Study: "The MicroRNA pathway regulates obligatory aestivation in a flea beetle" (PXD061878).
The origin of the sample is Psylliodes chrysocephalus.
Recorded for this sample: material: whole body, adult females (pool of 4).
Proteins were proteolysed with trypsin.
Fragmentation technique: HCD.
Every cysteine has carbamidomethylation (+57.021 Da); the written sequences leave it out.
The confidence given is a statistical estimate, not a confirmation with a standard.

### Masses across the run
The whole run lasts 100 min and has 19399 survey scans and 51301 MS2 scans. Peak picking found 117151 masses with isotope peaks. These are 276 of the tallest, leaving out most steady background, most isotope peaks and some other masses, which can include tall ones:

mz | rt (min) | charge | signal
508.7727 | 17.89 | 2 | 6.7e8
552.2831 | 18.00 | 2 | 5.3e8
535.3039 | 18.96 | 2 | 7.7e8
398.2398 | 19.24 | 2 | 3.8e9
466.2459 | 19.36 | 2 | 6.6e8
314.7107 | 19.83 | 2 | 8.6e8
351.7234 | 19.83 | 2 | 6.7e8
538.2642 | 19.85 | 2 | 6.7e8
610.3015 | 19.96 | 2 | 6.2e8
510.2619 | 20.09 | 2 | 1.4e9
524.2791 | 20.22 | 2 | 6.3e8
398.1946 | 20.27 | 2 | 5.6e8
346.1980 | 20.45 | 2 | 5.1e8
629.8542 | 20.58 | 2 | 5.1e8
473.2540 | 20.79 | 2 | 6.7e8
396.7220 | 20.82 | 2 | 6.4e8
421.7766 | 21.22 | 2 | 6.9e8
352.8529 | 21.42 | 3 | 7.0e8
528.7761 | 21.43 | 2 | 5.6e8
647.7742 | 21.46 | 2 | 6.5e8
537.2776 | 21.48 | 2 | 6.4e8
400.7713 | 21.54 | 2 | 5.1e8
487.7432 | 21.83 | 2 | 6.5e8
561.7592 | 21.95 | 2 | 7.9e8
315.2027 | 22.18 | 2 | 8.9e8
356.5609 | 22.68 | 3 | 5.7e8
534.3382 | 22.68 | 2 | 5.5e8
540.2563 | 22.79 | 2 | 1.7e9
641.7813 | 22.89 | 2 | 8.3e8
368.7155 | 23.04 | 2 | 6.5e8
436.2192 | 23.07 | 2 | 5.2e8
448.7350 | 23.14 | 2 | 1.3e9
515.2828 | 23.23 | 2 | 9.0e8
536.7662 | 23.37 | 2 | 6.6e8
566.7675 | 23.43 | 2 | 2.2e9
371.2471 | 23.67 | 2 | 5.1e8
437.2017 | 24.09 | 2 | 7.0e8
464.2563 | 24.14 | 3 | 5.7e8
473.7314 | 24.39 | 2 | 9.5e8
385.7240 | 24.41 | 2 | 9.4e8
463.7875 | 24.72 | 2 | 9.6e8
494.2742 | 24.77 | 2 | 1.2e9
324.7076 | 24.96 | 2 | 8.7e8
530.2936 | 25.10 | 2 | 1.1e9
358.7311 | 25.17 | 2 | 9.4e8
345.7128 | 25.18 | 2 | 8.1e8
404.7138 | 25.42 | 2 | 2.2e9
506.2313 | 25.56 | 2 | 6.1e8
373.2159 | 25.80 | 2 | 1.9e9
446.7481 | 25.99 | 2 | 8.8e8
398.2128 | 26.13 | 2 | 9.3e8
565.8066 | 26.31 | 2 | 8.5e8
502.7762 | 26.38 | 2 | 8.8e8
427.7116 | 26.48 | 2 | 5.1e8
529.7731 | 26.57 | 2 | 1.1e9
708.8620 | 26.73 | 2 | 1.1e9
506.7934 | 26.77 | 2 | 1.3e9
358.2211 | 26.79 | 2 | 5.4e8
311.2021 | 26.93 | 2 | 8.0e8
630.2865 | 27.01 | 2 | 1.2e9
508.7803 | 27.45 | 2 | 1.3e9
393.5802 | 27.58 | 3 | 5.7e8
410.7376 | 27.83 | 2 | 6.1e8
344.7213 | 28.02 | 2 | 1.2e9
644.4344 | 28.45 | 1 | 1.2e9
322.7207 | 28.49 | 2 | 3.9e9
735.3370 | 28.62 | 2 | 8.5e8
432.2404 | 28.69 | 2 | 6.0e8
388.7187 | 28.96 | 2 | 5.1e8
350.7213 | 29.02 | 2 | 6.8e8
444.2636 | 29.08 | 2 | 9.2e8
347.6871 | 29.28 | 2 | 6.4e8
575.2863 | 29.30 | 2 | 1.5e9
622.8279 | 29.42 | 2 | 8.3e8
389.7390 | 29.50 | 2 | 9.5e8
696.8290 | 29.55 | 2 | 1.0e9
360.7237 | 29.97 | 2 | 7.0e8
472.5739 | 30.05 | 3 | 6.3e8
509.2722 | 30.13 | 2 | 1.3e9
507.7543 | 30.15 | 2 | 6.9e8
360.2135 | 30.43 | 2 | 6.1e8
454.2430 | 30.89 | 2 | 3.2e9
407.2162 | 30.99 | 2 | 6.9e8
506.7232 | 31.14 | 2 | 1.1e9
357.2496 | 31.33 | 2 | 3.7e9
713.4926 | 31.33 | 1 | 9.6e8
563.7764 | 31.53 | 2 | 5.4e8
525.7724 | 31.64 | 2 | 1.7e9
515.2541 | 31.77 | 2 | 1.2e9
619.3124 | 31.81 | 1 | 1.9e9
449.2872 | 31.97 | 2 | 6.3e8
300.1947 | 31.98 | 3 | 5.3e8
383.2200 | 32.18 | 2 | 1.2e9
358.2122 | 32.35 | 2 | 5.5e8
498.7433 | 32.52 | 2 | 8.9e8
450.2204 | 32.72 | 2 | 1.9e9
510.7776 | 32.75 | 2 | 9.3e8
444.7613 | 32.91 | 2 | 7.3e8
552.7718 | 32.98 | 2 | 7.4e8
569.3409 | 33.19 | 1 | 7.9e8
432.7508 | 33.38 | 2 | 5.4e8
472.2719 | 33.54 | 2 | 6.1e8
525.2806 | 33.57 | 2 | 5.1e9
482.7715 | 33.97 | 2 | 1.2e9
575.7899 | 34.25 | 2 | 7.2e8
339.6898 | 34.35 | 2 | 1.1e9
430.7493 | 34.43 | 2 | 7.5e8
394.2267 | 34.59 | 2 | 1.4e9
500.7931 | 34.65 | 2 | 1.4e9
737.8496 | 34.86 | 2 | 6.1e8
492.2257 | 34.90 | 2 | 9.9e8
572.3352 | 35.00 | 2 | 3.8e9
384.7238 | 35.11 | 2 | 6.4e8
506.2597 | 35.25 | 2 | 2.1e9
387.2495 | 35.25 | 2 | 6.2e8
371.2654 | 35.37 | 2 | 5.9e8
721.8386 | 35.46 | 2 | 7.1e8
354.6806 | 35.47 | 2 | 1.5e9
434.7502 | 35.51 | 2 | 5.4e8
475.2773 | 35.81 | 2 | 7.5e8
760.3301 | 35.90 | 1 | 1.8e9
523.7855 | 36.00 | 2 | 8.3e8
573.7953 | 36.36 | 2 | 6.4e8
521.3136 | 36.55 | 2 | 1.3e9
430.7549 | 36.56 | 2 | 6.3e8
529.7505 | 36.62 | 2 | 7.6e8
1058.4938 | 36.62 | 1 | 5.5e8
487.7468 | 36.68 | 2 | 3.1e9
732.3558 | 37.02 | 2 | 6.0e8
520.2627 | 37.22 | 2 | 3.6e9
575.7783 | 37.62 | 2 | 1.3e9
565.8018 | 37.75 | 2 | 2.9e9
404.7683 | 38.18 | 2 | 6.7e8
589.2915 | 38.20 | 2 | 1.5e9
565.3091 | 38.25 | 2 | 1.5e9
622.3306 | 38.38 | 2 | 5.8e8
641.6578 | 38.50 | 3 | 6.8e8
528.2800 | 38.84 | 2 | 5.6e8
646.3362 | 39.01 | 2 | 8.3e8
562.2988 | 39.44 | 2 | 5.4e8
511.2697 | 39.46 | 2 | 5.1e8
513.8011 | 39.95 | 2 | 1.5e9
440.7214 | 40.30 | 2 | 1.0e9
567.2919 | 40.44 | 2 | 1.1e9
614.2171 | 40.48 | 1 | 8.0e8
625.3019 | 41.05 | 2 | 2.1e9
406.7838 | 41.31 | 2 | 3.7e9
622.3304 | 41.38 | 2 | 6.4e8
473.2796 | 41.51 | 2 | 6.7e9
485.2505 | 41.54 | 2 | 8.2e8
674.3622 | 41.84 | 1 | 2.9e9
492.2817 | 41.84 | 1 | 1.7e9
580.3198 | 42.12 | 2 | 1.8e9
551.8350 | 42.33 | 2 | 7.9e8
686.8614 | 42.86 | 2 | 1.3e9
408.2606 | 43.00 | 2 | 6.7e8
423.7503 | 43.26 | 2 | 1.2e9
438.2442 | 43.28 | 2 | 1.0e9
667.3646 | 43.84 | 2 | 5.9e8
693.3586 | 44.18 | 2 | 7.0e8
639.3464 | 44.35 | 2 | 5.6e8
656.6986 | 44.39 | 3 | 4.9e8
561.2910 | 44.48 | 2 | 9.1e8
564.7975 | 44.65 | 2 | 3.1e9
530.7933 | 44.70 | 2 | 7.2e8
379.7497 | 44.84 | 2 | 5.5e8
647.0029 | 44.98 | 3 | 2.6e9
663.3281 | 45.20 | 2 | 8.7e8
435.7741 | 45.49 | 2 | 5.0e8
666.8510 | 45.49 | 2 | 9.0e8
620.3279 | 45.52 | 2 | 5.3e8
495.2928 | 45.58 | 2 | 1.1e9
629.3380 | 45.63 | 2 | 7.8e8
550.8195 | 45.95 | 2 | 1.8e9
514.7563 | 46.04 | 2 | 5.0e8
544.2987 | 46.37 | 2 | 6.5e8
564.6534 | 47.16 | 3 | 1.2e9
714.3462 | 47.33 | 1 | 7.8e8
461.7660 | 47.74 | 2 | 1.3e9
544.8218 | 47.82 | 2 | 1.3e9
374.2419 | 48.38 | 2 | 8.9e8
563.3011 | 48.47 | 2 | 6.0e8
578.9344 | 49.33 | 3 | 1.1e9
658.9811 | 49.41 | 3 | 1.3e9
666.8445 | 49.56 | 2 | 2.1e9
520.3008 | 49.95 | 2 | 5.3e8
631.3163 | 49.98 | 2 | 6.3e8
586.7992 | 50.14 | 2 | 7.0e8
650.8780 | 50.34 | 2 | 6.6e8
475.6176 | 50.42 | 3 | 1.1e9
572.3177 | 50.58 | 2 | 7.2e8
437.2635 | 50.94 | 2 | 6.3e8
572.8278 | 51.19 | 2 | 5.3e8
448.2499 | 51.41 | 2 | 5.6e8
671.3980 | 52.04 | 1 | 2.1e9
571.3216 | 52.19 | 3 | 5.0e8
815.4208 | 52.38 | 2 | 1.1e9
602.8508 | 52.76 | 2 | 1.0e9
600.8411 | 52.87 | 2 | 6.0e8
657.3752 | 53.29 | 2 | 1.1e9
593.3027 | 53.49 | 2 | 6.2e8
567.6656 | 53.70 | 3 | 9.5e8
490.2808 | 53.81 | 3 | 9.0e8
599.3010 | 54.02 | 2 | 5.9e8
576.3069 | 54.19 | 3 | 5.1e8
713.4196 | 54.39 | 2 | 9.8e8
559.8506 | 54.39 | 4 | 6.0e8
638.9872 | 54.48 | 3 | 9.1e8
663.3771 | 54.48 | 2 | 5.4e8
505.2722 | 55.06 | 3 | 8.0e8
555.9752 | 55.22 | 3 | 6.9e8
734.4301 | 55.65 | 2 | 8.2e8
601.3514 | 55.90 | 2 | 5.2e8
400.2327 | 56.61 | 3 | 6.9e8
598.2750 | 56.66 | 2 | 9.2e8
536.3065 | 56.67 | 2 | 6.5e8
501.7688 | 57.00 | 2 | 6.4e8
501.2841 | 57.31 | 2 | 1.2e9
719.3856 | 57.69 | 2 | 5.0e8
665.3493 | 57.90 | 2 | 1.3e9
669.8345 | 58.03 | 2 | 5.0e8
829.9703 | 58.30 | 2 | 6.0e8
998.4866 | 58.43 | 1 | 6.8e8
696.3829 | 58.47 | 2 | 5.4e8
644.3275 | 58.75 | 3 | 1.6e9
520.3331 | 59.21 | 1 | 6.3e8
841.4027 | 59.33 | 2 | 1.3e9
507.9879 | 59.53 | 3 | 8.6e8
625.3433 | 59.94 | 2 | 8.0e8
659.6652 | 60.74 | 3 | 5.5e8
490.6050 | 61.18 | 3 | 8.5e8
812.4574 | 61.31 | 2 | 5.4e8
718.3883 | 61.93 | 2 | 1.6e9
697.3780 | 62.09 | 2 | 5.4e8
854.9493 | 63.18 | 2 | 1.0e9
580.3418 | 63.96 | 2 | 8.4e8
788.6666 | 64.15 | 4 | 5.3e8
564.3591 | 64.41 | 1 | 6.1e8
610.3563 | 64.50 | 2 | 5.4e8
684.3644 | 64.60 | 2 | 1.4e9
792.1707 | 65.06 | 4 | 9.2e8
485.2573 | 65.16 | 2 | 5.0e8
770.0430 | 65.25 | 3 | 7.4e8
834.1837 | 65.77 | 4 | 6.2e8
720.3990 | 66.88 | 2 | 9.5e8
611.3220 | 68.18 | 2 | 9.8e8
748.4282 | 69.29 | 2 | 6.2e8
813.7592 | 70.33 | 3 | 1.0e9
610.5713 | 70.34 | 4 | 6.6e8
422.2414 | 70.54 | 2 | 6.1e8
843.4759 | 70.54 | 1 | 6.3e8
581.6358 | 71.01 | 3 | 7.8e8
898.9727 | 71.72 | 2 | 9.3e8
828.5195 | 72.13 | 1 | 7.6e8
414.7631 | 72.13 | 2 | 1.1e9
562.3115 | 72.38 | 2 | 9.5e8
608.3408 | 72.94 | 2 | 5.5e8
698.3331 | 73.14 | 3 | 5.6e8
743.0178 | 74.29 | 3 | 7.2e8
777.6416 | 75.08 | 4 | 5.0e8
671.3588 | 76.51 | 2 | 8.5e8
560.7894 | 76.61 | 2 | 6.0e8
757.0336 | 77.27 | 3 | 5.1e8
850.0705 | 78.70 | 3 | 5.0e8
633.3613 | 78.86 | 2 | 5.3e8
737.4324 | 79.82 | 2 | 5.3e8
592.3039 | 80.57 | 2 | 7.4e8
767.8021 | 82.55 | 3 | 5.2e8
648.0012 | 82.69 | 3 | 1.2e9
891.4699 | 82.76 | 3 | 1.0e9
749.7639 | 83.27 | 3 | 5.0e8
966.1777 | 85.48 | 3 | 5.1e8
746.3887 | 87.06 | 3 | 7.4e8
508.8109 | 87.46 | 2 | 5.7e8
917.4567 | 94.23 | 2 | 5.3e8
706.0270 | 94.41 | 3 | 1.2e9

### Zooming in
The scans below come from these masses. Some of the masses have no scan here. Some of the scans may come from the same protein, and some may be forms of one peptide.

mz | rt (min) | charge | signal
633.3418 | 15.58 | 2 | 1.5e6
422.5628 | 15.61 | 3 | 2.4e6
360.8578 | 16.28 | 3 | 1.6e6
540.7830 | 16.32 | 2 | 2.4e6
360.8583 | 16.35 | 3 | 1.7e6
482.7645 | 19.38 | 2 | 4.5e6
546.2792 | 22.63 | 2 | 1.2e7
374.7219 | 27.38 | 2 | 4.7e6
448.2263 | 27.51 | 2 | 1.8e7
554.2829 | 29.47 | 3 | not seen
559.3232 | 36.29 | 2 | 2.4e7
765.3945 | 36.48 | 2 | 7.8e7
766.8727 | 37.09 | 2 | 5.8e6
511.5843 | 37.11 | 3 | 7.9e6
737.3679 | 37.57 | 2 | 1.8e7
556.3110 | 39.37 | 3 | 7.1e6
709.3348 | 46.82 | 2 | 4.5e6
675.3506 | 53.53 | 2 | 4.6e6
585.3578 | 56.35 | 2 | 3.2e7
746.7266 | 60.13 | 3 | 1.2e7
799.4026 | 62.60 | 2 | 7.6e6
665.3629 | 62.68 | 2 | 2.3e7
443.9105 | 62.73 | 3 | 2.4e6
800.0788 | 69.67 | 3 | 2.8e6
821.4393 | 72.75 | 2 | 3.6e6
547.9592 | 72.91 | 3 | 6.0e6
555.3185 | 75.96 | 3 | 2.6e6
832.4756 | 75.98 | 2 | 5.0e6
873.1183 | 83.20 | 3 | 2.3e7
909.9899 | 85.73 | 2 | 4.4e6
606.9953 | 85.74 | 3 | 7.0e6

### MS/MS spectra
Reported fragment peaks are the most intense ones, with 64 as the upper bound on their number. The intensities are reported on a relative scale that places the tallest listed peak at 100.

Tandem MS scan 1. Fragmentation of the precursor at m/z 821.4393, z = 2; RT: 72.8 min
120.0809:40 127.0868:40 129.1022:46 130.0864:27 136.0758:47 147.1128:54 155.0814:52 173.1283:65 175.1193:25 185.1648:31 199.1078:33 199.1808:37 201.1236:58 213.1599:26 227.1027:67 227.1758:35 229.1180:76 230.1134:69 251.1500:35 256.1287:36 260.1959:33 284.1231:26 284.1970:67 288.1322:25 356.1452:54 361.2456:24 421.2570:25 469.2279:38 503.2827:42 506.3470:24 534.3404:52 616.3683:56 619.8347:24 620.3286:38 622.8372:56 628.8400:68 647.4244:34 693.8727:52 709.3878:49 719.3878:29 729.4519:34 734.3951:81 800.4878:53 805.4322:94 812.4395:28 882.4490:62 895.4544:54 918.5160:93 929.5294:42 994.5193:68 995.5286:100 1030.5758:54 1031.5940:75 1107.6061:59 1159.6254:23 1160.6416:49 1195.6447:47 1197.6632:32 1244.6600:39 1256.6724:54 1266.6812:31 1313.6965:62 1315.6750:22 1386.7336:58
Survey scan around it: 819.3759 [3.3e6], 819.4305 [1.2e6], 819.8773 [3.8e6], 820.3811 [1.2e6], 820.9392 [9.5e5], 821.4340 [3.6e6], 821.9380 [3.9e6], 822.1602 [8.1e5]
Candidate: GPTPEEILAGFQNLR
Confidence in the match: 90%
Explained peaks: 120.08 (Imm-F), 127.09 (a2), 155.08 (b2), 175.12 (y1), 256.13 (b3), 356.15 (internal-PEE), 469.23 (internal-PEEI), 693.87 (y12++), 734.40 (y6), 805.43 (y7), 918.52 (y8), 1031.59 (y9), 1160.64 (y10), 1386.73 (y12)

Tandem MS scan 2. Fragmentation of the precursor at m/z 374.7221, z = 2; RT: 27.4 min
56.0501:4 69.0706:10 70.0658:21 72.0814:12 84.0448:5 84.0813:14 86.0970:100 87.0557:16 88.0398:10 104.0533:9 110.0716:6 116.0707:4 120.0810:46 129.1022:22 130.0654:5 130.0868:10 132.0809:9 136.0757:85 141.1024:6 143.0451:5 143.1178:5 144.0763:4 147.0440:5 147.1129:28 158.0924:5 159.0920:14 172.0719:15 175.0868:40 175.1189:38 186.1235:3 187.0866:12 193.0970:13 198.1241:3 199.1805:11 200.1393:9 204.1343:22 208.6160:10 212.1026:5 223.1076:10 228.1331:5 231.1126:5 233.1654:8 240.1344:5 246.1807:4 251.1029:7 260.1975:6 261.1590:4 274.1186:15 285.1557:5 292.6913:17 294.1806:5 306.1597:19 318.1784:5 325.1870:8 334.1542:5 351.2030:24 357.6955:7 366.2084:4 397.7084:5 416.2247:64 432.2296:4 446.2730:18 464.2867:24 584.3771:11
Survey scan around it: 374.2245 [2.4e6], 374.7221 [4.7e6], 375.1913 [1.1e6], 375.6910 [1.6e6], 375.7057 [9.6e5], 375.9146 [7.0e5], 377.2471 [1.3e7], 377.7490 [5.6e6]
Candidate: NGIIFGK
Confidence in the match: 75%
Competing matches: anything else (25%)
Explained peaks: 84.08 (Imm-K-NH3), 86.10 (Imm-L/I), 87.06 (a1), 120.08 (Imm-F), 129.10 (y1-H2O), 130.09 (y1-NH3), 144.08 (a2), 147.11 (y1), 172.07 (b2), 186.12 (y2-H2O), 204.13 (y2), 285.16 (b3), 318.18 (internal-IFG), 351.20 (y3), 366.21 (parent-NH3++), 446.27 (y4-H2O), 464.29 (y4)

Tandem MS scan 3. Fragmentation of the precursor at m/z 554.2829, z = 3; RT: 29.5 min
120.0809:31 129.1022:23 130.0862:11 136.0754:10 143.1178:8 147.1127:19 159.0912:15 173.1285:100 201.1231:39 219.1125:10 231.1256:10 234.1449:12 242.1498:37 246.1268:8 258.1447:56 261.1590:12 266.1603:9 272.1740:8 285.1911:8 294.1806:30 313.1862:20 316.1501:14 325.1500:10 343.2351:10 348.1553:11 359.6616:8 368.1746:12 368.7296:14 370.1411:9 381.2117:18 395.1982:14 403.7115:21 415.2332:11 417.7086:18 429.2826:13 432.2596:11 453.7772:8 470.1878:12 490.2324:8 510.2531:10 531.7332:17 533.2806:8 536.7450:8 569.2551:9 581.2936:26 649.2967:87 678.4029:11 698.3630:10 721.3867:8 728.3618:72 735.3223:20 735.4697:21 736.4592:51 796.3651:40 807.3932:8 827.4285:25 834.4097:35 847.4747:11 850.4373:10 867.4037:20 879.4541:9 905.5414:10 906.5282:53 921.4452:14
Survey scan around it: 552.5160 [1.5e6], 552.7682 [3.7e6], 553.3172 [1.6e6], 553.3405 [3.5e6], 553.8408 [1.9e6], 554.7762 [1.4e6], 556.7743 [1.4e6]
Candidate: KHPEENVVFAEFSK
Confidence in the match: 99%
Explained peaks: 120.08 (Imm-F), 129.10 (y1-H2O), 130.09 (y1-NH3), 147.11 (y1), 234.14 (y2), 266.16 (b2), 348.16 (internal-FAE), 359.66 (b6-NH3++), 368.17 (b6++), 381.21 (y3), 417.71 (b7++), 470.19 (internal-PEEN), 510.25 (y4), 569.26 (internal-PEENV), 581.29 (y5), 728.36 (y6), 827.43 (y7), 834.41 (b7)
Likely co-fragmented peptide: AGLAFPTGCSK (2+, m/z 554.78): 242.15 (b3), 313.19 (b4), 649.30 (y6), 796.37 (y7), 867.40 (y8)

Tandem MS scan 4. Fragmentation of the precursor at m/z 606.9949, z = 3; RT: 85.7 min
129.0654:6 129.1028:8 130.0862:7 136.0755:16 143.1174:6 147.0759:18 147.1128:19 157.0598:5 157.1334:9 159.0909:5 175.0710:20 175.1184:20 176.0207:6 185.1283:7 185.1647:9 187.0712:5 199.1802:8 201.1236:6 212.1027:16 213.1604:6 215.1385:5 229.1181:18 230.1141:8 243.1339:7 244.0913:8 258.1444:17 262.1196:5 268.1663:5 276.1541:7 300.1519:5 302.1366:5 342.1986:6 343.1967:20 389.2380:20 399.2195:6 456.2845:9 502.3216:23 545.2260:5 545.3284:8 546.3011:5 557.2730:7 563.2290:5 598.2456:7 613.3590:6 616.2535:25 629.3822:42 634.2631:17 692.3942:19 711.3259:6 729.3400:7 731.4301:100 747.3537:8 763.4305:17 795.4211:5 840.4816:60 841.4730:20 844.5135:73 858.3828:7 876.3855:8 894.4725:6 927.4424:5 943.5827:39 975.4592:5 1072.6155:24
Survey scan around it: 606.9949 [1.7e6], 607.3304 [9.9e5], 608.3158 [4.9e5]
Candidate: SSSATEALEVITQLLEK
Confidence in the match: 99%
Explained peaks: 129.10 (y1-H2O), 130.09 (y1-NH3), 147.08 (a2), 147.11 (y1), 157.06 (b2-H2O), 157.13 (internal-AL-CO), 175.07 (b2), 185.13 (internal-AL), 185.16 (internal-VI-CO), 201.12 (internal-EV-CO), 212.10 (internal-TQ-H2O), 213.16 (internal-VI), 215.14 (internal-IT), 229.12 (internal-EV), 230.11 (internal-TQ), 243.13 (internal-LE), 244.09 (b3-H2O), 258.14 (y2-H2O), 276.15 (y2), 342.20 (internal-LEV), 343.20 (internal-ITQ), 389.24 (y3), 502.32 (y4), 545.23 (b6-H2O), 563.23 (b6), 613.36 (y5-NH3), 616.25 (b7-H2O), 634.26 (b7), 729.34 (b8-H2O), 731.43 (y6), 747.35 (b8), 844.51 (y7), 858.38 (b9-H2O), 876.39 (b9), 943.58 (y8), 975.46 (b10), 1072.62 (y9)

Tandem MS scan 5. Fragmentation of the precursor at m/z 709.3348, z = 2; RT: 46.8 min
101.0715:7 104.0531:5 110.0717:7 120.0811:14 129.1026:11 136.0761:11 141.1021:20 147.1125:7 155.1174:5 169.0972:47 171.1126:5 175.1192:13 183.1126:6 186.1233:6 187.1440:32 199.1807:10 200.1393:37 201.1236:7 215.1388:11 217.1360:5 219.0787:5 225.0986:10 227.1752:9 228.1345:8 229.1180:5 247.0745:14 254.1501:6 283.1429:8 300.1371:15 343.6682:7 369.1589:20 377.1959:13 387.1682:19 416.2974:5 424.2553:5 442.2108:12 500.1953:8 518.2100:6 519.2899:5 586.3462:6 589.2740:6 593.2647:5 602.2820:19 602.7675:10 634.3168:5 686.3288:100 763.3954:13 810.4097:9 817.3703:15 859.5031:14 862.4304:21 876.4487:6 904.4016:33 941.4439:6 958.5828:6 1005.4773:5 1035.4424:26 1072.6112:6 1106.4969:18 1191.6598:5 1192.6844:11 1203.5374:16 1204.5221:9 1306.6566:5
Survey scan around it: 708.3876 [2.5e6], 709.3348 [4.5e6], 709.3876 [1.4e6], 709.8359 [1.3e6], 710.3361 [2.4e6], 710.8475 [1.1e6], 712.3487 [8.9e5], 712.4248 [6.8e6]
Candidate: TLPAMSMPPDAMR
Confidence in the match: 99%
Explained peaks: 104.05 (Imm-M), 175.12 (y1), 187.14 (a2), 215.14 (b2), 300.14 (internal-PAM), 343.67 (y6++), 377.20 (y3), 387.17 (internal-PAMS), 518.21 (internal-PAMSM), 589.27 (y5), 593.26 (y11-H2O++), 686.33 (y6), 817.37 (y7), 904.40 (y8), 1035.44 (y9), 1203.54 (y11)

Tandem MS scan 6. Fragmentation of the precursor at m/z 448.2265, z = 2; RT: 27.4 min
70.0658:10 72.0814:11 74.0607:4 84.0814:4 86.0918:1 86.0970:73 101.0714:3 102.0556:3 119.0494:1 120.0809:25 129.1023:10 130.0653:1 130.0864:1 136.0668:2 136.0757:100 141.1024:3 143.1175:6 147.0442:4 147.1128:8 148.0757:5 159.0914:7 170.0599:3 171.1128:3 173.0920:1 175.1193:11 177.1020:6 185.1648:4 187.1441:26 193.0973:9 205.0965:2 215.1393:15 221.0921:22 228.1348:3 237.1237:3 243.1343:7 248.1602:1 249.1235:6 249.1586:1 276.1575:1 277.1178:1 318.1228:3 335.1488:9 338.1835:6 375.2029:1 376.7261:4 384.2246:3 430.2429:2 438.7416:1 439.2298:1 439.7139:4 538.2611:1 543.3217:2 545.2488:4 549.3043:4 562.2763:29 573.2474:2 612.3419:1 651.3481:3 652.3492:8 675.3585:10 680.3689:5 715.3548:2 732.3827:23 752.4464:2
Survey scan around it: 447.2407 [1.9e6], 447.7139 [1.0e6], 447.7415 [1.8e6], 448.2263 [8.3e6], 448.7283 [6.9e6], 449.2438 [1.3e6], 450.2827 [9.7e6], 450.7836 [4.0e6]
Candidate: YGLQCVR
Confidence in the match: 40%
Competing matches: anything else (60%)
Explained peaks: 72.08 (Imm-V), 86.10 (Imm-L/I), 101.07 (Imm-Q), 136.08 (Imm-Y), 143.12 (internal-GL-CO), 171.11 (internal-GL), 175.12 (y1), 193.10 (a2), 221.09 (b2), 338.18 (y5++), 439.71 (parent-NH3++), 545.25 (y4-NH3), 562.28 (y4), 675.36 (y5), 715.35 (y6-NH3), 732.38 (y6)

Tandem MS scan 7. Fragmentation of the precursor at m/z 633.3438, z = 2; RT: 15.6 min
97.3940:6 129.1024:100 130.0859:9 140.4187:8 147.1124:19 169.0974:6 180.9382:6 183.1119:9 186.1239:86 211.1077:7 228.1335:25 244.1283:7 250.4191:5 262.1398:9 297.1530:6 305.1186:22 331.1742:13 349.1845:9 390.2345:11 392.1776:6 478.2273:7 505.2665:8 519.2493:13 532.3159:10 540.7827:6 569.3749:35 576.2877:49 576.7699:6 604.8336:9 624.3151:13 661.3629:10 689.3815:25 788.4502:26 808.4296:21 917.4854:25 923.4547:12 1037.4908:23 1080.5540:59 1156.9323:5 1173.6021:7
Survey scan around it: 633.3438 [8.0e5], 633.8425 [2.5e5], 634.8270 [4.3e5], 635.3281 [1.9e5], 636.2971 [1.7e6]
Candidate: GKYEVLADKDK
Confidence in the match: 99%
Explained peaks: 129.10 (y1-H2O), 130.09 (y1-NH3), 147.11 (y1), 169.10 (b2-NH3), 186.12 (b2), 244.13 (y2-H2O), 262.14 (y2), 331.17 (b3-H2O), 349.18 (b3), 390.23 (y3), 478.23 (b4), 505.27 (y4), 540.78 (y9++), 576.29 (y5), 604.83 (y10++), 689.38 (y6), 788.45 (y7), 917.49 (y8), 1080.55 (y9)

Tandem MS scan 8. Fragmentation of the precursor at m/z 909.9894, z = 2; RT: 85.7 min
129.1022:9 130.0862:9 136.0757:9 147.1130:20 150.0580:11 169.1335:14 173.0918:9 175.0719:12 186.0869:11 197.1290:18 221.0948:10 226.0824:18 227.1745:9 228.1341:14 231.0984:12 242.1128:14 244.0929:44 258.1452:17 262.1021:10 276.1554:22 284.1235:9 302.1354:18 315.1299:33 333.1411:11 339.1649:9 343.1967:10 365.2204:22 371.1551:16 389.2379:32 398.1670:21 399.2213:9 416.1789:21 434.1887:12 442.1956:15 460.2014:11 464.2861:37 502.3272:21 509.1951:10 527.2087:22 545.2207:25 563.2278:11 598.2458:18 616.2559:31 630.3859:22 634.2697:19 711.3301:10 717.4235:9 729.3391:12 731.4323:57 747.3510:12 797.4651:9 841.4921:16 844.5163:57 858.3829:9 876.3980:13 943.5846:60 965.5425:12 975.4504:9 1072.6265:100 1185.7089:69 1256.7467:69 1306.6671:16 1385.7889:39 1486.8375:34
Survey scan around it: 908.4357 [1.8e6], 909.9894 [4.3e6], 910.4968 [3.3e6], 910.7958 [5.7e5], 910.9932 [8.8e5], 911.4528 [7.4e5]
Same neutral mass as scan 4, in a different charge state and at about the same time. Recurring here: that scan's y1, y2, y3, y4, y6, y7, y8 and y9.
Candidate: SSSATEALEVITQLLEK
Confidence in the match: 99%
Explained peaks: 129.10 (y1-H2O), 130.09 (y1-NH3), 147.11 (y1), 173.09 (internal-AT), 175.07 (b2), 227.17 (internal-LL), 231.10 (internal-TE), 244.09 (b3-H2O), 258.15 (y2-H2O), 262.10 (b3), 276.16 (y2), 284.12 (internal-ATE-H2O), 302.14 (internal-ATE), 315.13 (b4-H2O), 333.14 (b4), 343.20 (internal-ITQ), 389.24 (y3), 416.18 (b5-H2O), 434.19 (b5), 502.33 (y4), 545.22 (b6-H2O), 563.23 (b6), 616.26 (b7-H2O), 630.39 (y5), 634.27 (b7), 729.34 (b8-H2O), 731.43 (y6), 747.35 (b8), 844.52 (y7), 858.38 (b9-H2O), 876.40 (b9), 943.58 (y8), 1072.63 (y9), 1185.71 (y10), 1256.75 (y11), 1385.79 (y12), 1486.84 (y13)

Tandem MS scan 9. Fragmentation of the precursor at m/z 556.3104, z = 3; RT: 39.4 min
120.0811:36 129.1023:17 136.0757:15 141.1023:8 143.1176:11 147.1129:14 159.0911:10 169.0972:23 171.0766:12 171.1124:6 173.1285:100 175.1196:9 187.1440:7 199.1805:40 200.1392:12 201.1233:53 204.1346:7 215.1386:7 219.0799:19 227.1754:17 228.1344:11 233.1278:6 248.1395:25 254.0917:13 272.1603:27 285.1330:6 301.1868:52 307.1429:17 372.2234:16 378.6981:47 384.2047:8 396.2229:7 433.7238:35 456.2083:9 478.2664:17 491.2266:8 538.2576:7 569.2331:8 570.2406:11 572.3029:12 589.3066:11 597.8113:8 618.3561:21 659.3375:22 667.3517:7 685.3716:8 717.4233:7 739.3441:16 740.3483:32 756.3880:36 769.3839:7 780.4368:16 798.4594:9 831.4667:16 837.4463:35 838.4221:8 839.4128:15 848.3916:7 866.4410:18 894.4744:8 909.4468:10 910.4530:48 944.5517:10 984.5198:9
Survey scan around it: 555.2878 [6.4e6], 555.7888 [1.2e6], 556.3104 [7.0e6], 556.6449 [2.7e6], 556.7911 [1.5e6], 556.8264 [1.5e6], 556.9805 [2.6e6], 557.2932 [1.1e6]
Candidate: LLVFHSTLPSAEAPGK
Confidence in the match: 99%
Explained peaks: 120.08 (Imm-F), 129.10 (y1-H2O), 147.11 (y1), 199.18 (a2), 204.13 (y2), 227.18 (b2), 301.19 (y3), 372.22 (y4), 378.70 (y8++), 384.20 (internal-VFH), 456.21 (internal-PSAEA), 572.30 (y6), 597.81 (y12++), 659.34 (y7), 756.39 (y8), 780.44 (b7-H2O), 798.46 (b7)

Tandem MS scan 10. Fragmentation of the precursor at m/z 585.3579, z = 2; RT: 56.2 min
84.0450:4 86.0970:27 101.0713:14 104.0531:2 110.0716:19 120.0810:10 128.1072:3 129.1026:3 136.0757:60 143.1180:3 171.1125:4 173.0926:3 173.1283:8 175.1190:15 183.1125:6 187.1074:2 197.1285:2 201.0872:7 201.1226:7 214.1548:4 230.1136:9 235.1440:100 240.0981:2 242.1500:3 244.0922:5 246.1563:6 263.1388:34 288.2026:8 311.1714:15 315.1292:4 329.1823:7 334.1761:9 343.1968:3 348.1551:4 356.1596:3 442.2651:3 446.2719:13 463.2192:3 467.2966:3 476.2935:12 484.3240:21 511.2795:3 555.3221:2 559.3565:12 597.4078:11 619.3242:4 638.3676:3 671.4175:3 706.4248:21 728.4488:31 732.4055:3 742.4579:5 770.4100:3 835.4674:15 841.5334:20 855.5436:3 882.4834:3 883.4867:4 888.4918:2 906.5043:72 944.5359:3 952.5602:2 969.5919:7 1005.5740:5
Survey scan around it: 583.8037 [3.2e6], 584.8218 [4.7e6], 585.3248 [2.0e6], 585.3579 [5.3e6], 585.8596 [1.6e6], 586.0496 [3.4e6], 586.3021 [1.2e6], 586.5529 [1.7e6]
Candidate: VTQIMLPLVR
Confidence in the match: 99%
Explained peaks: 84.05 (Imm-Q-NH3), 86.10 (Imm-L/I), 101.07 (Imm-Q), 104.05 (Imm-M), 173.13 (a2), 175.12 (y1), 183.11 (b2-H2O), 201.12 (b2), 311.17 (b3-H2O), 329.18 (b3), 343.20 (internal-TQI), 442.27 (b4), 467.30 (y4-NH3), 484.32 (y4), 597.41 (y5), 728.45 (y6), 841.53 (y7), 952.56 (y8-NH3), 969.59 (y8)
Likely co-fragmented peptide: YVAEFLSLAR (2+, m/z 584.82): 246.16 (y2), 263.14 (b2), 334.18 (b3), 446.27 (y4), 463.22 (b4), 559.36 (y5), 706.42 (y6), 835.47 (y7), 906.50 (y8), 1005.57 (y9)

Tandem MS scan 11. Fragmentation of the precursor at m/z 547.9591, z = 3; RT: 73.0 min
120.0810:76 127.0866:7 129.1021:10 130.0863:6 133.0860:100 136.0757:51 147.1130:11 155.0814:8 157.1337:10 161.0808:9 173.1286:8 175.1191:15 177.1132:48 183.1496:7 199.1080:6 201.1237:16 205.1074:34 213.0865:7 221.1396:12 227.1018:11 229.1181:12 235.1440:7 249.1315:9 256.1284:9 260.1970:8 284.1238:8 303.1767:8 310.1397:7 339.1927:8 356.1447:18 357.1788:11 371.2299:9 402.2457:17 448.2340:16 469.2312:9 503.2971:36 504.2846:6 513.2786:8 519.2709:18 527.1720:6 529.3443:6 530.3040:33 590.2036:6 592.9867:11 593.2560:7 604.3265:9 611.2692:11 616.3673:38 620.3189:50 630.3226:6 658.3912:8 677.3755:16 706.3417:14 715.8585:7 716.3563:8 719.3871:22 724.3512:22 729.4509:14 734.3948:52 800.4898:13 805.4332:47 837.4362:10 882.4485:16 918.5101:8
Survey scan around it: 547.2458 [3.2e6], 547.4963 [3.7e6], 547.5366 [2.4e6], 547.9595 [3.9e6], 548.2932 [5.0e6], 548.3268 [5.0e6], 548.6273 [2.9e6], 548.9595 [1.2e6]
Same neutral mass as scan 1, at another charge and at about the same time. Recurring here: that scan's b2, b3, y1, y6, y7 and y8.
Candidate: GPTPEEILAGFQNLR
Confidence in the match: 99%
Explained peaks: 120.08 (Imm-F), 127.09 (a2), 155.08 (b2), 175.12 (y1), 256.13 (b3), 339.19 (y5++), 356.14 (internal-PEE), 402.25 (y3), 469.23 (internal-PEEI), 513.28 (y4-NH3), 530.30 (y4), 593.26 (b6-H2O), 611.27 (b6), 677.38 (y5), 706.34 (b7-H2O), 724.35 (b7), 734.39 (y6), 805.43 (y7), 837.44 (b8), 918.51 (y8)

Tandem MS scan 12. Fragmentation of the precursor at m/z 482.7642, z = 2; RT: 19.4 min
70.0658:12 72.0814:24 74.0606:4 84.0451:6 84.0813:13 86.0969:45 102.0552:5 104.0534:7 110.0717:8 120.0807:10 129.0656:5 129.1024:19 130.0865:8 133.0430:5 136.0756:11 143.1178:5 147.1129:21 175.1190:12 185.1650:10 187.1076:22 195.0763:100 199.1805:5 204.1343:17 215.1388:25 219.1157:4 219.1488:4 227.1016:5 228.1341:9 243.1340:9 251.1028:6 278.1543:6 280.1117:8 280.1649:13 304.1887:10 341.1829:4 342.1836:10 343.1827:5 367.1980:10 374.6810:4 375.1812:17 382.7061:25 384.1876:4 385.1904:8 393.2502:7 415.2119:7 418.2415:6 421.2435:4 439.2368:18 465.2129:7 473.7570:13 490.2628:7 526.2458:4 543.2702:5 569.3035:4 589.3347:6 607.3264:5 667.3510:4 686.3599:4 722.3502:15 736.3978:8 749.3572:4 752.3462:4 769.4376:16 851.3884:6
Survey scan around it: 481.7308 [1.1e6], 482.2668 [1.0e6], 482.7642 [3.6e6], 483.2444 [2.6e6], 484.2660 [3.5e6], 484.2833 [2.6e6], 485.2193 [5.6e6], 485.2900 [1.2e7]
Candidate: AGVFVTNQK at M+1
Confidence in the match: 70%
Competing matches: anything else (30%)
Explained peaks: 72.08 (Imm-V), 74.06 (Imm-T), 84.05 (Imm-Q-NH3), 84.08 (Imm-K-NH3), 120.08 (Imm-F), 129.07 (b2), 129.10 (y1-H2O), 130.09 (y1-NH3), 147.11 (y1), 228.13 (b3), 418.24 (y7++), 473.76 (parent-NH3++), 490.26 (y4), 589.33 (y5), 736.40 (y6)

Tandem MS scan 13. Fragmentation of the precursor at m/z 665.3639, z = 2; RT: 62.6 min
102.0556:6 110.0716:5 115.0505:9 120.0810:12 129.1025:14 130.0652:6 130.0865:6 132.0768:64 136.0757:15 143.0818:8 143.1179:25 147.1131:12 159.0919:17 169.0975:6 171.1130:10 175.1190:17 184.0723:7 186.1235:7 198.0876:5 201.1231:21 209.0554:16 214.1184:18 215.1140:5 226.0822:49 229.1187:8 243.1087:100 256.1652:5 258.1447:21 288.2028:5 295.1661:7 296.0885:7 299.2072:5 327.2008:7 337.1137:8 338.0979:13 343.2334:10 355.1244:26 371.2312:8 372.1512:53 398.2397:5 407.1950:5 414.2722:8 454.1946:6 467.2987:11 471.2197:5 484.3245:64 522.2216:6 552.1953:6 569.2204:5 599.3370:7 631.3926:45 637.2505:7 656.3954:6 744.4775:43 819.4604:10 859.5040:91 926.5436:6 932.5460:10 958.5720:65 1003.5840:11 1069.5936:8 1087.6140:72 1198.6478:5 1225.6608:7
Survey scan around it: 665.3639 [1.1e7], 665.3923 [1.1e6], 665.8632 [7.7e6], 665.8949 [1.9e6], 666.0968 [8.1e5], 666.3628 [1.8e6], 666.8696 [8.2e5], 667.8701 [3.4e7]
Candidate: NQEVDLFPVLR
Confidence in the match: 99%
Explained peaks: 102.06 (Imm-E), 120.08 (Imm-F), 175.12 (y1), 201.12 (internal-EV-CO), 215.11 (a2), 226.08 (b2-NH3), 229.12 (internal-EV), 243.11 (b2), 288.20 (y2), 355.12 (b3-NH3), 372.15 (b3), 454.19 (b4-NH3), 467.30 (y4-NH3), 471.22 (b4), 484.32 (y4), 569.22 (b5-NH3), 599.34 (y10-H2O++), 631.39 (y5), 744.48 (y6), 859.50 (y7), 958.57 (y8), 1087.61 (y9), 1198.65 (y10-NH3)
Likely co-fragmented peptide: AAALALYLEGPLK (2+, m/z 665.39): 143.08 (b2), 147.11 (y1), 214.12 (b3), 327.20 (b4), 398.24 (b5), 414.27 (y4), 656.40 (y6), 819.46 (y7), 932.55 (y8), 1003.58 (y9)

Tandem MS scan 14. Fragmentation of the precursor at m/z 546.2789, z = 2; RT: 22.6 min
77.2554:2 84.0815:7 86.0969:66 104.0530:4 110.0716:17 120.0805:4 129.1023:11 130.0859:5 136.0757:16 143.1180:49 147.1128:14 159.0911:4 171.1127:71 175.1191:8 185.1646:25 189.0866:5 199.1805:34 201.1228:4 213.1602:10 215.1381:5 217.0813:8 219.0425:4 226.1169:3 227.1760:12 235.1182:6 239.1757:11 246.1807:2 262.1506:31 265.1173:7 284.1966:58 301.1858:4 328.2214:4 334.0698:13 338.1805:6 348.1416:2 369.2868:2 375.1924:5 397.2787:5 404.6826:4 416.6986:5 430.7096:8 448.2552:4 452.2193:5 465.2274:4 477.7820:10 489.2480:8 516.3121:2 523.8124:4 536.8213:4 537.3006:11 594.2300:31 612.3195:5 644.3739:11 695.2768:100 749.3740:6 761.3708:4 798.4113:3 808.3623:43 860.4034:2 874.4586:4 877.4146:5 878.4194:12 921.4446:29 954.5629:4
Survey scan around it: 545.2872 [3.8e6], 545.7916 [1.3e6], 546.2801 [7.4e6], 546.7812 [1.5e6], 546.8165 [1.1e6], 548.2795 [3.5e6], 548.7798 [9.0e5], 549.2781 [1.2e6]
Candidate: AVLITGCDSR
Confidence in the match: 99%
Explained peaks: 86.10 (Imm-L/I), 143.12 (a2), 171.11 (b2), 175.12 (y1), 185.16 (internal-VL-CO), 199.18 (internal-LI-CO), 213.16 (internal-VL), 215.14 (internal-IT), 227.18 (internal-LI), 262.15 (y2), 284.20 (b3), 328.22 (internal-LIT), 348.14 (y6++), 369.29 (a4), 397.28 (b4), 404.68 (y7++), 452.22 (y8-H2O++), 594.23 (y5), 695.28 (y6), 808.36 (y7), 921.44 (y8)

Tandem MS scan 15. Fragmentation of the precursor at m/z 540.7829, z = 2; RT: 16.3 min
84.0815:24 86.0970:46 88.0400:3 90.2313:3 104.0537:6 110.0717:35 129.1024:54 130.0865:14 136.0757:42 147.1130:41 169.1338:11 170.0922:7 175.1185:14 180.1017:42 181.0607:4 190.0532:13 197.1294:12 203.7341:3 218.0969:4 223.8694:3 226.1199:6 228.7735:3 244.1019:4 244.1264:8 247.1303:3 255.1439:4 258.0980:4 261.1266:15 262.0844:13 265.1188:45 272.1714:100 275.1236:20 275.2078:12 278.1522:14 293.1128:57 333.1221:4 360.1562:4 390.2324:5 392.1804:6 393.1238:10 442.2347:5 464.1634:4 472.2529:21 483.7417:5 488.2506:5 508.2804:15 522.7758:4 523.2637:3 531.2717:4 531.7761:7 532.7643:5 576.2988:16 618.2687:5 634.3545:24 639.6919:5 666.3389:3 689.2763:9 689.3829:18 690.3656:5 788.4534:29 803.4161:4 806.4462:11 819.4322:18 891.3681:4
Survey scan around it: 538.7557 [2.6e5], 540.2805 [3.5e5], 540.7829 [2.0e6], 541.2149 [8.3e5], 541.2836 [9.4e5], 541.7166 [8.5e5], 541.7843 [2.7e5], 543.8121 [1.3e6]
Relative to scan 7, the neutral mass is about 185.12 Da lighter. The peaks in common include scan 7's y1, y3, y6 and y7. Shifted by that mass: scan 7's b4 to 293.11 (b2 here).
Candidate: YEVLADKDK
Confidence in the match: 99%
Explained peaks: 84.08 (Imm-K-NH3), 86.10 (Imm-L/I), 88.04 (Imm-D), 129.10 (y1-H2O), 130.09 (y1-NH3), 136.08 (Imm-Y), 147.11 (y1), 244.13 (y2-H2O), 265.12 (a2), 293.11 (b2), 390.23 (y3), 392.18 (b3), 531.78 (parent-H2O++), 576.30 (b5), 689.38 (y6), 788.45 (y7), 819.43 (b7)

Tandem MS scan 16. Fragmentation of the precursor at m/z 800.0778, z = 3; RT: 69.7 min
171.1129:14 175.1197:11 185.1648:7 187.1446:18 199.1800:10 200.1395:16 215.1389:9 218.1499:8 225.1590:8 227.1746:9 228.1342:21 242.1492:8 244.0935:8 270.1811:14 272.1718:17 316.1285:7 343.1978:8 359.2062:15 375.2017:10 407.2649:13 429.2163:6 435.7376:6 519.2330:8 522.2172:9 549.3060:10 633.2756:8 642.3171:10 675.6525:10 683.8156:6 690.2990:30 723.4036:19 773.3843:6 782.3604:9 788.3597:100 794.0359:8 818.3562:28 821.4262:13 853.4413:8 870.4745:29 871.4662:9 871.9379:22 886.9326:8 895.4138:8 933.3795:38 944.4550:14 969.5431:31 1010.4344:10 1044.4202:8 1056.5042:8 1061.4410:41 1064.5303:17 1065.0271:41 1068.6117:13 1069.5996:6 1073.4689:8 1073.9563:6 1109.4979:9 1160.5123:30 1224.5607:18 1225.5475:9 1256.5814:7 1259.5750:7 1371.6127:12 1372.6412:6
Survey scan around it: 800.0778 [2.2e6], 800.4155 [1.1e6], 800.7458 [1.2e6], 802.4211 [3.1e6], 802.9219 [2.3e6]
Candidate: GLVPPLVTTNFVVQDQGNCSPR
Confidence in the match: 99%
Explained peaks: 171.11 (b2), 175.12 (y1), 270.18 (b3), 272.17 (y2), 359.21 (y3), 407.26 (internal-LVPP), 519.23 (y4), 522.22 (y9-H2O++), 633.28 (y5), 690.30 (y6), 818.36 (y7), 933.38 (y8), 1044.42 (y9-NH3), 1056.50 (y19-NH3++), 1061.44 (y9), 1065.03 (y19++), 1160.51 (y10), 1259.58 (y11)
Likely co-fragmented peptide: NLFCGWFNANLSR (2+, m/z 799.88): 228.13 (b2), 375.20 (b3), 821.43 (y7), 1064.53 (y9), 1224.56 (y10)

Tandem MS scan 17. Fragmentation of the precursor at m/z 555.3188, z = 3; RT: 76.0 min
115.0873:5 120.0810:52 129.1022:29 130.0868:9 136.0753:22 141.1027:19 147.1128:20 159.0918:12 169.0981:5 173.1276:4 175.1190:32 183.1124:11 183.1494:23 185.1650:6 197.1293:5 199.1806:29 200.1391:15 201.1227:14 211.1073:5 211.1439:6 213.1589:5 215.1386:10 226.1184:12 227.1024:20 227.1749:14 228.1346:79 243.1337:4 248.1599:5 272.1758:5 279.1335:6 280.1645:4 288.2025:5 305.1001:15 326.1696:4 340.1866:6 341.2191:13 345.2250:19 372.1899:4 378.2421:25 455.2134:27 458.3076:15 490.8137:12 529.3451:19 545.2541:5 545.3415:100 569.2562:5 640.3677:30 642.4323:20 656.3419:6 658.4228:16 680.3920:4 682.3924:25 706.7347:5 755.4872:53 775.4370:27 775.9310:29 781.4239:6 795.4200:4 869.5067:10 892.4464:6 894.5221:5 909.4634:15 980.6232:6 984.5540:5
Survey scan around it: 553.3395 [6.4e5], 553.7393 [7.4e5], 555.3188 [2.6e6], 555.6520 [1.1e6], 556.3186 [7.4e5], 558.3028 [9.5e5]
Candidate: INLPELDNPLSLAVR
Confidence in the match: 99%
Explained peaks: 173.13 (internal-LS-CO), 175.12 (y1), 183.11 (internal-LS-H2O), 183.15 (internal-LP-CO), 200.14 (a2), 201.12 (internal-LS), 211.11 (b2-NH3), 211.14 (internal-LP), 215.14 (internal-EL-CO), 227.10 (internal-PE), 228.13 (b2), 243.13 (internal-EL), 340.19 (internal-LPE), 341.22 (b3), 345.23 (y3), 378.24 (y7++), 455.21 (internal-PELD), 458.31 (y4), 545.34 (y5), 569.26 (internal-PELDN), 658.42 (y6), 680.39 (b6), 755.49 (y7), 775.93 (y14++), 795.42 (b7), 892.45 (b8-NH3), 909.46 (b8), 984.55 (y9)

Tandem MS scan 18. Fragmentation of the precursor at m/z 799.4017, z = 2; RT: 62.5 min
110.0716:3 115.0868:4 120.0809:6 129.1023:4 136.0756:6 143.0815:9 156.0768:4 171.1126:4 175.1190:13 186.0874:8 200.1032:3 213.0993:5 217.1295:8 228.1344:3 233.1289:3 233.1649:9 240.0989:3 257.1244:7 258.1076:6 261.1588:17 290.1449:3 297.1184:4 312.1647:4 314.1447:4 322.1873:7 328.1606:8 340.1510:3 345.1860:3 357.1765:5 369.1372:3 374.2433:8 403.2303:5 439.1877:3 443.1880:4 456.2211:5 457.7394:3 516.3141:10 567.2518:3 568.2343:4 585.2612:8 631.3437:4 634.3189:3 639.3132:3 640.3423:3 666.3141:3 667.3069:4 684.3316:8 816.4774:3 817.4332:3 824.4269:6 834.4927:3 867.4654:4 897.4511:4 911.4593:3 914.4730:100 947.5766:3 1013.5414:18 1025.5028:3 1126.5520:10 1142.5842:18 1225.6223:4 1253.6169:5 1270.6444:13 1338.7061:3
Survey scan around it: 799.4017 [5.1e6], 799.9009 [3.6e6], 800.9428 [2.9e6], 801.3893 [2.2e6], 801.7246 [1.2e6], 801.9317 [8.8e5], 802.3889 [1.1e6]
Candidate: AAGQQEVPWDILDR
Confidence in the match: 99%
Explained peaks: 115.09 (a2), 143.08 (b2), 175.12 (y1), 186.09 (internal-GQ), 200.10 (b3), 240.10 (internal-QE-H2O), 257.12 (internal-QQ), 258.11 (internal-QE), 290.14 (y2), 314.14 (internal-GQQ), 328.16 (b4), 357.18 (internal-QEV), 403.23 (y3), 443.19 (internal-GQQE), 456.22 (b5), 457.74 (y7++), 516.31 (y4), 567.25 (b6-H2O), 568.23 (b6-NH3), 585.26 (b6), 631.34 (y5), 666.31 (b7-H2O), 667.31 (b7-NH3), 684.33 (b7), 897.45 (y7-NH3), 914.47 (y7), 1013.54 (y8), 1142.58 (y9), 1253.62 (y10-NH3), 1270.64 (y10)

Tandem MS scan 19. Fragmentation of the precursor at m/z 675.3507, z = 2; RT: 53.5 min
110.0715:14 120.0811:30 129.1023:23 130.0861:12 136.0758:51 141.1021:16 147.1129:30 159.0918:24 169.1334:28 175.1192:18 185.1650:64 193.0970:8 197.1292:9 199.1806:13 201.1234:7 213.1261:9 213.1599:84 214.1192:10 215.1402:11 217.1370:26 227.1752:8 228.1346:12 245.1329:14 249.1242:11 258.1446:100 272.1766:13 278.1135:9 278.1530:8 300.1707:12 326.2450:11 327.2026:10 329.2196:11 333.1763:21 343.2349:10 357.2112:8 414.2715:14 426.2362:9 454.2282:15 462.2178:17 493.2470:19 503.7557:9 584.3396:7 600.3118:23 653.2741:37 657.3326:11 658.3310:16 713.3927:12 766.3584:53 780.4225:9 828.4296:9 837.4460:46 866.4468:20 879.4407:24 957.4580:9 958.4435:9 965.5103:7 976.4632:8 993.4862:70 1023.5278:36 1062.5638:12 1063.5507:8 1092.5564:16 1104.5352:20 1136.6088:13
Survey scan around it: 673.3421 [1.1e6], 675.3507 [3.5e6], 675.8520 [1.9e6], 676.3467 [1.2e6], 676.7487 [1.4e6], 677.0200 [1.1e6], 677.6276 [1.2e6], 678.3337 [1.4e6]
Candidate: SGLVNLLCSQMK
Confidence in the match: 99%
Explained peaks: 129.10 (y1-H2O), 130.09 (y1-NH3), 147.11 (y1), 258.14 (b3), 278.15 (y2), 327.20 (internal-LVN), 329.22 (a4), 357.21 (b4), 454.23 (b5-NH3), 493.25 (y4), 584.34 (b6), 653.27 (y5), 766.36 (y6), 879.44 (y7), 976.46 (y8-NH3), 993.49 (y8), 1092.56 (y9)
Likely co-fragmented peptide: LVIWGANSYVVK (2+, m/z 674.89): 213.16 (b2), 326.25 (b3), 780.42 (y7), 837.45 (y8), 1023.53 (y9), 1136.61 (y10)

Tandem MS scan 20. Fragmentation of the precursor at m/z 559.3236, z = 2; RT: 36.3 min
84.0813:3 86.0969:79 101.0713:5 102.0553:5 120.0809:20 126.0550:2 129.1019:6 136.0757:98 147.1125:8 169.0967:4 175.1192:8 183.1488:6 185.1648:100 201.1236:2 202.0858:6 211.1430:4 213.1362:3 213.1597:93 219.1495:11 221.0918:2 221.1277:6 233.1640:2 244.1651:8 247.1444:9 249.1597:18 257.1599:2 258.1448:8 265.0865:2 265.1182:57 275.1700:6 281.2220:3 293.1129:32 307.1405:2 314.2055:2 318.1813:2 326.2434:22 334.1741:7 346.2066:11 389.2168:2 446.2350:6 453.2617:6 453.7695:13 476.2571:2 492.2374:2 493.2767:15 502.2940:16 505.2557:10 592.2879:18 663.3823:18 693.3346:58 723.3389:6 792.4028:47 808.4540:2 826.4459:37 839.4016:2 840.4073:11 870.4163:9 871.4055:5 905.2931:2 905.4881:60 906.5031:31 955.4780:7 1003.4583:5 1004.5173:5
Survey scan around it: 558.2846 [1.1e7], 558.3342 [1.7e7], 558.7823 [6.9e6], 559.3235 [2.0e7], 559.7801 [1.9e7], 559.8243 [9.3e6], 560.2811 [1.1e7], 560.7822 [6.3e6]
Candidate: IVIVTSGLCR
Confidence in the match: 99%
Explained peaks: 86.10 (Imm-L/I), 175.12 (y1), 185.16 (a2), 201.12 (internal-VT), 213.16 (b2), 258.14 (internal-SGL), 314.21 (internal-IVT), 326.24 (b3), 505.26 (y4), 592.29 (y5), 693.33 (y6), 792.40 (y7), 905.49 (y8)

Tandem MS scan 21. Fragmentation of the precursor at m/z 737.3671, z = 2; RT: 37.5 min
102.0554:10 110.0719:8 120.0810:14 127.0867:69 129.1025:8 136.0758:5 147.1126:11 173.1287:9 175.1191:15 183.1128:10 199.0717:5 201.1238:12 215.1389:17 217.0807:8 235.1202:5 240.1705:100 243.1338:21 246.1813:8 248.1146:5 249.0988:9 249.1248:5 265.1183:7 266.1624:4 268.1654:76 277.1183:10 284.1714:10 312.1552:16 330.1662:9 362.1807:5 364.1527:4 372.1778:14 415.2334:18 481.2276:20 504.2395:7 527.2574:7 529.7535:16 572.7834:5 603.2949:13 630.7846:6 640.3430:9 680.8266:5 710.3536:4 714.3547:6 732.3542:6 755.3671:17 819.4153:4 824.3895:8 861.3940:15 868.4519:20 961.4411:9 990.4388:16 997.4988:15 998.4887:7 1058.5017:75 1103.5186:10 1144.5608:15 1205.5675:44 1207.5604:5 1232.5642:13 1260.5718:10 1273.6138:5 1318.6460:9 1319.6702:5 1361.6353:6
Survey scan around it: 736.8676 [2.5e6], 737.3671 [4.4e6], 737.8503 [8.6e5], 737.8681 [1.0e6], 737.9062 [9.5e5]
Candidate: LSEFELDLNEHK
Confidence in the match: 99%
Explained peaks: 102.06 (Imm-E), 110.07 (Imm-H), 120.08 (Imm-F), 129.10 (y1-H2O), 147.11 (y1), 173.13 (a2), 183.11 (b2-H2O), 201.12 (b2), 266.16 (y2-H2O), 284.17 (y2), 312.16 (b3-H2O), 330.17 (b3), 364.15 (internal-SEF), 527.26 (y4), 572.78 (y9++), 640.34 (y5), 680.83 (y11++), 755.37 (y6), 868.45 (y7), 997.50 (y8), 1144.56 (y9), 1273.61 (y10)

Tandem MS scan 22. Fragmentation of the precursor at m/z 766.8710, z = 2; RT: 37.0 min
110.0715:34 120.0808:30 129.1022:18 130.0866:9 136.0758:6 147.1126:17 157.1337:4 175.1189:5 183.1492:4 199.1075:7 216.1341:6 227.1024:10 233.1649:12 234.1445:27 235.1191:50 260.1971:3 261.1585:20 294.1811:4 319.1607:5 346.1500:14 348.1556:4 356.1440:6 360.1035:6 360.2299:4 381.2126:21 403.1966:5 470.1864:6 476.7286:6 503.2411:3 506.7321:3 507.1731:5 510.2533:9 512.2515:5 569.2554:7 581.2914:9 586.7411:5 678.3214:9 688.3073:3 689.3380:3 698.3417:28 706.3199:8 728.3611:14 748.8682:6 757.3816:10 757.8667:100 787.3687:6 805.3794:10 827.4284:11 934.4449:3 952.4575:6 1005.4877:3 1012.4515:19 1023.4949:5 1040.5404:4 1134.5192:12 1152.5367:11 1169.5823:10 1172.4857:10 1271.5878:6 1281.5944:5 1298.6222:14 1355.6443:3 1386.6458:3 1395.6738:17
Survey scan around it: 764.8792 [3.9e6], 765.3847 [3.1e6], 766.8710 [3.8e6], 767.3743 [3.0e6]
Compared with scan 3, the neutral mass is about 128.10 Da lighter. Recurring here: that scan's y1, y2, y3, y4, y5, y6 and y7. Shifted by that mass: that scan's b7 to 706.32 (b6 here).
Candidate: HPEENVVFAEFSK
Confidence in the match: 99%
Explained peaks: 110.07 (Imm-H), 120.08 (Imm-F), 129.10 (y1-H2O), 130.09 (y1-NH3), 147.11 (y1), 199.11 (internal-PE-CO), 216.13 (y2-H2O), 227.10 (internal-PE), 234.14 (y2), 235.12 (b2), 346.15 (b3-H2O), 348.16 (internal-FAE), 356.14 (internal-PEE), 381.21 (y3), 403.20 (b7++), 470.19 (internal-PEEN), 476.73 (b8++), 503.24 (b9-H2O++), 510.25 (y4), 512.25 (b9++), 569.26 (internal-PEENV), 581.29 (y5), 678.32 (a6), 688.31 (b6-H2O), 689.34 (y12-H2O++), 698.34 (y12++), 706.32 (b6), 728.36 (y6), 757.87 (parent-H2O++), 787.37 (b7-H2O), 805.38 (b7), 827.43 (y7), 934.44 (b8-H2O), 952.46 (b8), 1005.49 (b9-H2O), 1023.49 (b9), 1040.54 (y9), 1134.52 (b10-H2O), 1152.54 (b10), 1169.58 (y10), 1281.59 (b11-H2O), 1298.62 (y11), 1386.65 (b12), 1395.67 (y12)

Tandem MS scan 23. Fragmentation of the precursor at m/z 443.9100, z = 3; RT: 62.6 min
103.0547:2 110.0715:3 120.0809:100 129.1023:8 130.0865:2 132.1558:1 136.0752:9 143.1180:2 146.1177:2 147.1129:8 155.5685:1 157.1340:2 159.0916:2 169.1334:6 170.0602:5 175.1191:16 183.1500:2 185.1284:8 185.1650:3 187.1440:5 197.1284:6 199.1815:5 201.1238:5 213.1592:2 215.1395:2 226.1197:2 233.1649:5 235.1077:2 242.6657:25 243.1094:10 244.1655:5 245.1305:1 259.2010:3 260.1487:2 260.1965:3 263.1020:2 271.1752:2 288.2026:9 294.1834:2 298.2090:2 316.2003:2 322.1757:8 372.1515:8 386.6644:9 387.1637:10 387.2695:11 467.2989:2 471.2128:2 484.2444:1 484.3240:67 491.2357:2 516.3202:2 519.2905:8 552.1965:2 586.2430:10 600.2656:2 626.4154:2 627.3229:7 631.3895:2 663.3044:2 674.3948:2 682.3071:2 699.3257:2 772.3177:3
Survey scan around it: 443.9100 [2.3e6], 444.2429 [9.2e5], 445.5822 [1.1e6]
Same neutral mass as scan 13, in a different charge state and at about the same time. Shared peaks include that scan's b2, b3, b4, y1, y2, y4 and y5.
Candidate: NQEVDLFPVLR
Confidence in the match: 99%
Explained peaks: 120.08 (Imm-F), 169.13 (internal-PV-CO), 175.12 (y1), 185.17 (internal-VL-CO), 197.13 (internal-PV), 213.16 (internal-VL), 242.67 (y4++), 243.11 (b2), 245.13 (internal-FP), 271.18 (y2-NH3), 288.20 (y2), 316.20 (y5++), 372.15 (b3), 387.27 (y3), 467.30 (y4-NH3), 471.21 (b4), 484.32 (y4), 586.24 (b5), 631.39 (y5), 682.31 (b6-NH3), 699.33 (b6)

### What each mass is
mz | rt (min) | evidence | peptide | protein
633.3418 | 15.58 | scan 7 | GKYEVLADKDK | HMG box domain-containing protein (A0A9P0GC46)
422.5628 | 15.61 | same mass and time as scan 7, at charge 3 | GKYEVLADKDK | HMG box domain-containing protein (A0A9P0GC46)
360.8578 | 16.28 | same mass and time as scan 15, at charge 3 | YEVLADKDK | HMG box domain-containing protein (A0A9P0GC46)
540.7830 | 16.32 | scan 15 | YEVLADKDK | HMG box domain-containing protein (A0A9P0GC46)
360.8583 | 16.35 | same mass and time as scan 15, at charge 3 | YEVLADKDK | HMG box domain-containing protein (A0A9P0GC46)
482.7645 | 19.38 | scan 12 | AGVFVTNQK at M+1 (uncertain) | Protein transport protein Sec24C (A0A9P0GGX3), if the peptide is right
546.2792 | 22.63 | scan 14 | AVLITGCDSR | D-beta-hydroxybutyrate dehydrogenase, mitochondrial (A0A9P0GFN1)
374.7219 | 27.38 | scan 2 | NGIIFGK (uncertain) | Secernin-2 (A0A9P0GGZ7), if the peptide is right
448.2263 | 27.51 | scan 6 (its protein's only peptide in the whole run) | YGLQCVR (only a guess) | C3H1-type domain-containing protein (A0A9P0G8R4), if the peptide is right (rests on one peptide)
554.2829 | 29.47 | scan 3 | KHPEENVVFAEFSK | HMG box domain-containing protein (A0A9P0GC46)
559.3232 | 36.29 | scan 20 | IVIVTSGLCR | D-beta-hydroxybutyrate dehydrogenase, mitochondrial (A0A9P0GFN1)
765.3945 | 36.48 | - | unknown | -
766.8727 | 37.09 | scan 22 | HPEENVVFAEFSK | HMG box domain-containing protein (A0A9P0GC46)
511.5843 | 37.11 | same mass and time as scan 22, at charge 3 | HPEENVVFAEFSK | HMG box domain-containing protein (A0A9P0GC46)
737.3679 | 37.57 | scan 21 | LSEFELDLNEHK | Prefoldin subunit 2 (A0A9P0D2M0)
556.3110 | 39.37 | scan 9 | LLVFHSTLPSAEAPGK | Protein transport protein Sec24C (A0A9P0GGX3)
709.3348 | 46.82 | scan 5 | TLPAMSMPPDAMR | D-beta-hydroxybutyrate dehydrogenase, mitochondrial (A0A9P0GFN1)
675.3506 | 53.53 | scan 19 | SGLVNLLCSQMK | Protein transport protein Sec24C (A0A9P0GGX3)
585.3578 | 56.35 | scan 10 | VTQIMLPLVR | D-beta-hydroxybutyrate dehydrogenase, mitochondrial (A0A9P0GFN1)
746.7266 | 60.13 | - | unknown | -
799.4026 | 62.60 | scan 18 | AAGQQEVPWDILDR | D-beta-hydroxybutyrate dehydrogenase, mitochondrial (A0A9P0GFN1)
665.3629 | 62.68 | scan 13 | NQEVDLFPVLR | D-beta-hydroxybutyrate dehydrogenase, mitochondrial (A0A9P0GFN1)
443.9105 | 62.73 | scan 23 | NQEVDLFPVLR | D-beta-hydroxybutyrate dehydrogenase, mitochondrial (A0A9P0GFN1)
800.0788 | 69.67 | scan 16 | GLVPPLVTTNFVVQDQGNCSPR | Protein transport protein Sec24C (A0A9P0GGX3)
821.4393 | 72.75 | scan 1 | GPTPEEILAGFQNLR | Prefoldin subunit 2 (A0A9P0D2M0)
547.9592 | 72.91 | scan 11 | GPTPEEILAGFQNLR | Prefoldin subunit 2 (A0A9P0D2M0)
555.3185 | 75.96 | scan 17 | INLPELDNPLSLAVR | Protein transport protein Sec24C (A0A9P0GGX3)
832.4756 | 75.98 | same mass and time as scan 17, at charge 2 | INLPELDNPLSLAVR | Protein transport protein Sec24C (A0A9P0GGX3)
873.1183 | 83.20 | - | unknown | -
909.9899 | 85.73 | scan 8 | SSSATEALEVITQLLEK | Secernin-2 (A0A9P0GGZ7)
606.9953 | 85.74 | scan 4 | SSSATEALEVITQLLEK | Secernin-2 (A0A9P0GGZ7)

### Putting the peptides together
- Scans 1, 11 and 21: 2 peptides of Prefoldin subunit 2 (PSYICH_LOCUS8585, A0A9P0D2M0). These scans cover residues 12-26 and 36-47 of its 142 residues.
- Scans 3, 7, 15 and 22: 4 peptides of HMG box domain-containing protein (PSYICH_LOCUS7776, A0A9P0GC46). These scans cover residues 245-258 and 362-372 of its 418 residues.
- Scans 5, 10, 13, 14, 18, 20 and 23: 6 peptides of D-beta-hydroxybutyrate dehydrogenase, mitochondrial (PSYICH_LOCUS14225, A0A9P0GFN1). These scans cover residues 13-25, 44-57, 115-124, 232-241, 247-256 and 347-357 of its 399 residues.
- Scans 9, 16, 17 and 19: 4 peptides of Protein transport protein Sec24C (PSYICH_LOCUS13853, A0A9P0GGX3). These scans cover residues 614-635, 780-791, 902-917 and 1284-1298 of its 1359 residues. Scan 12 may belong here too.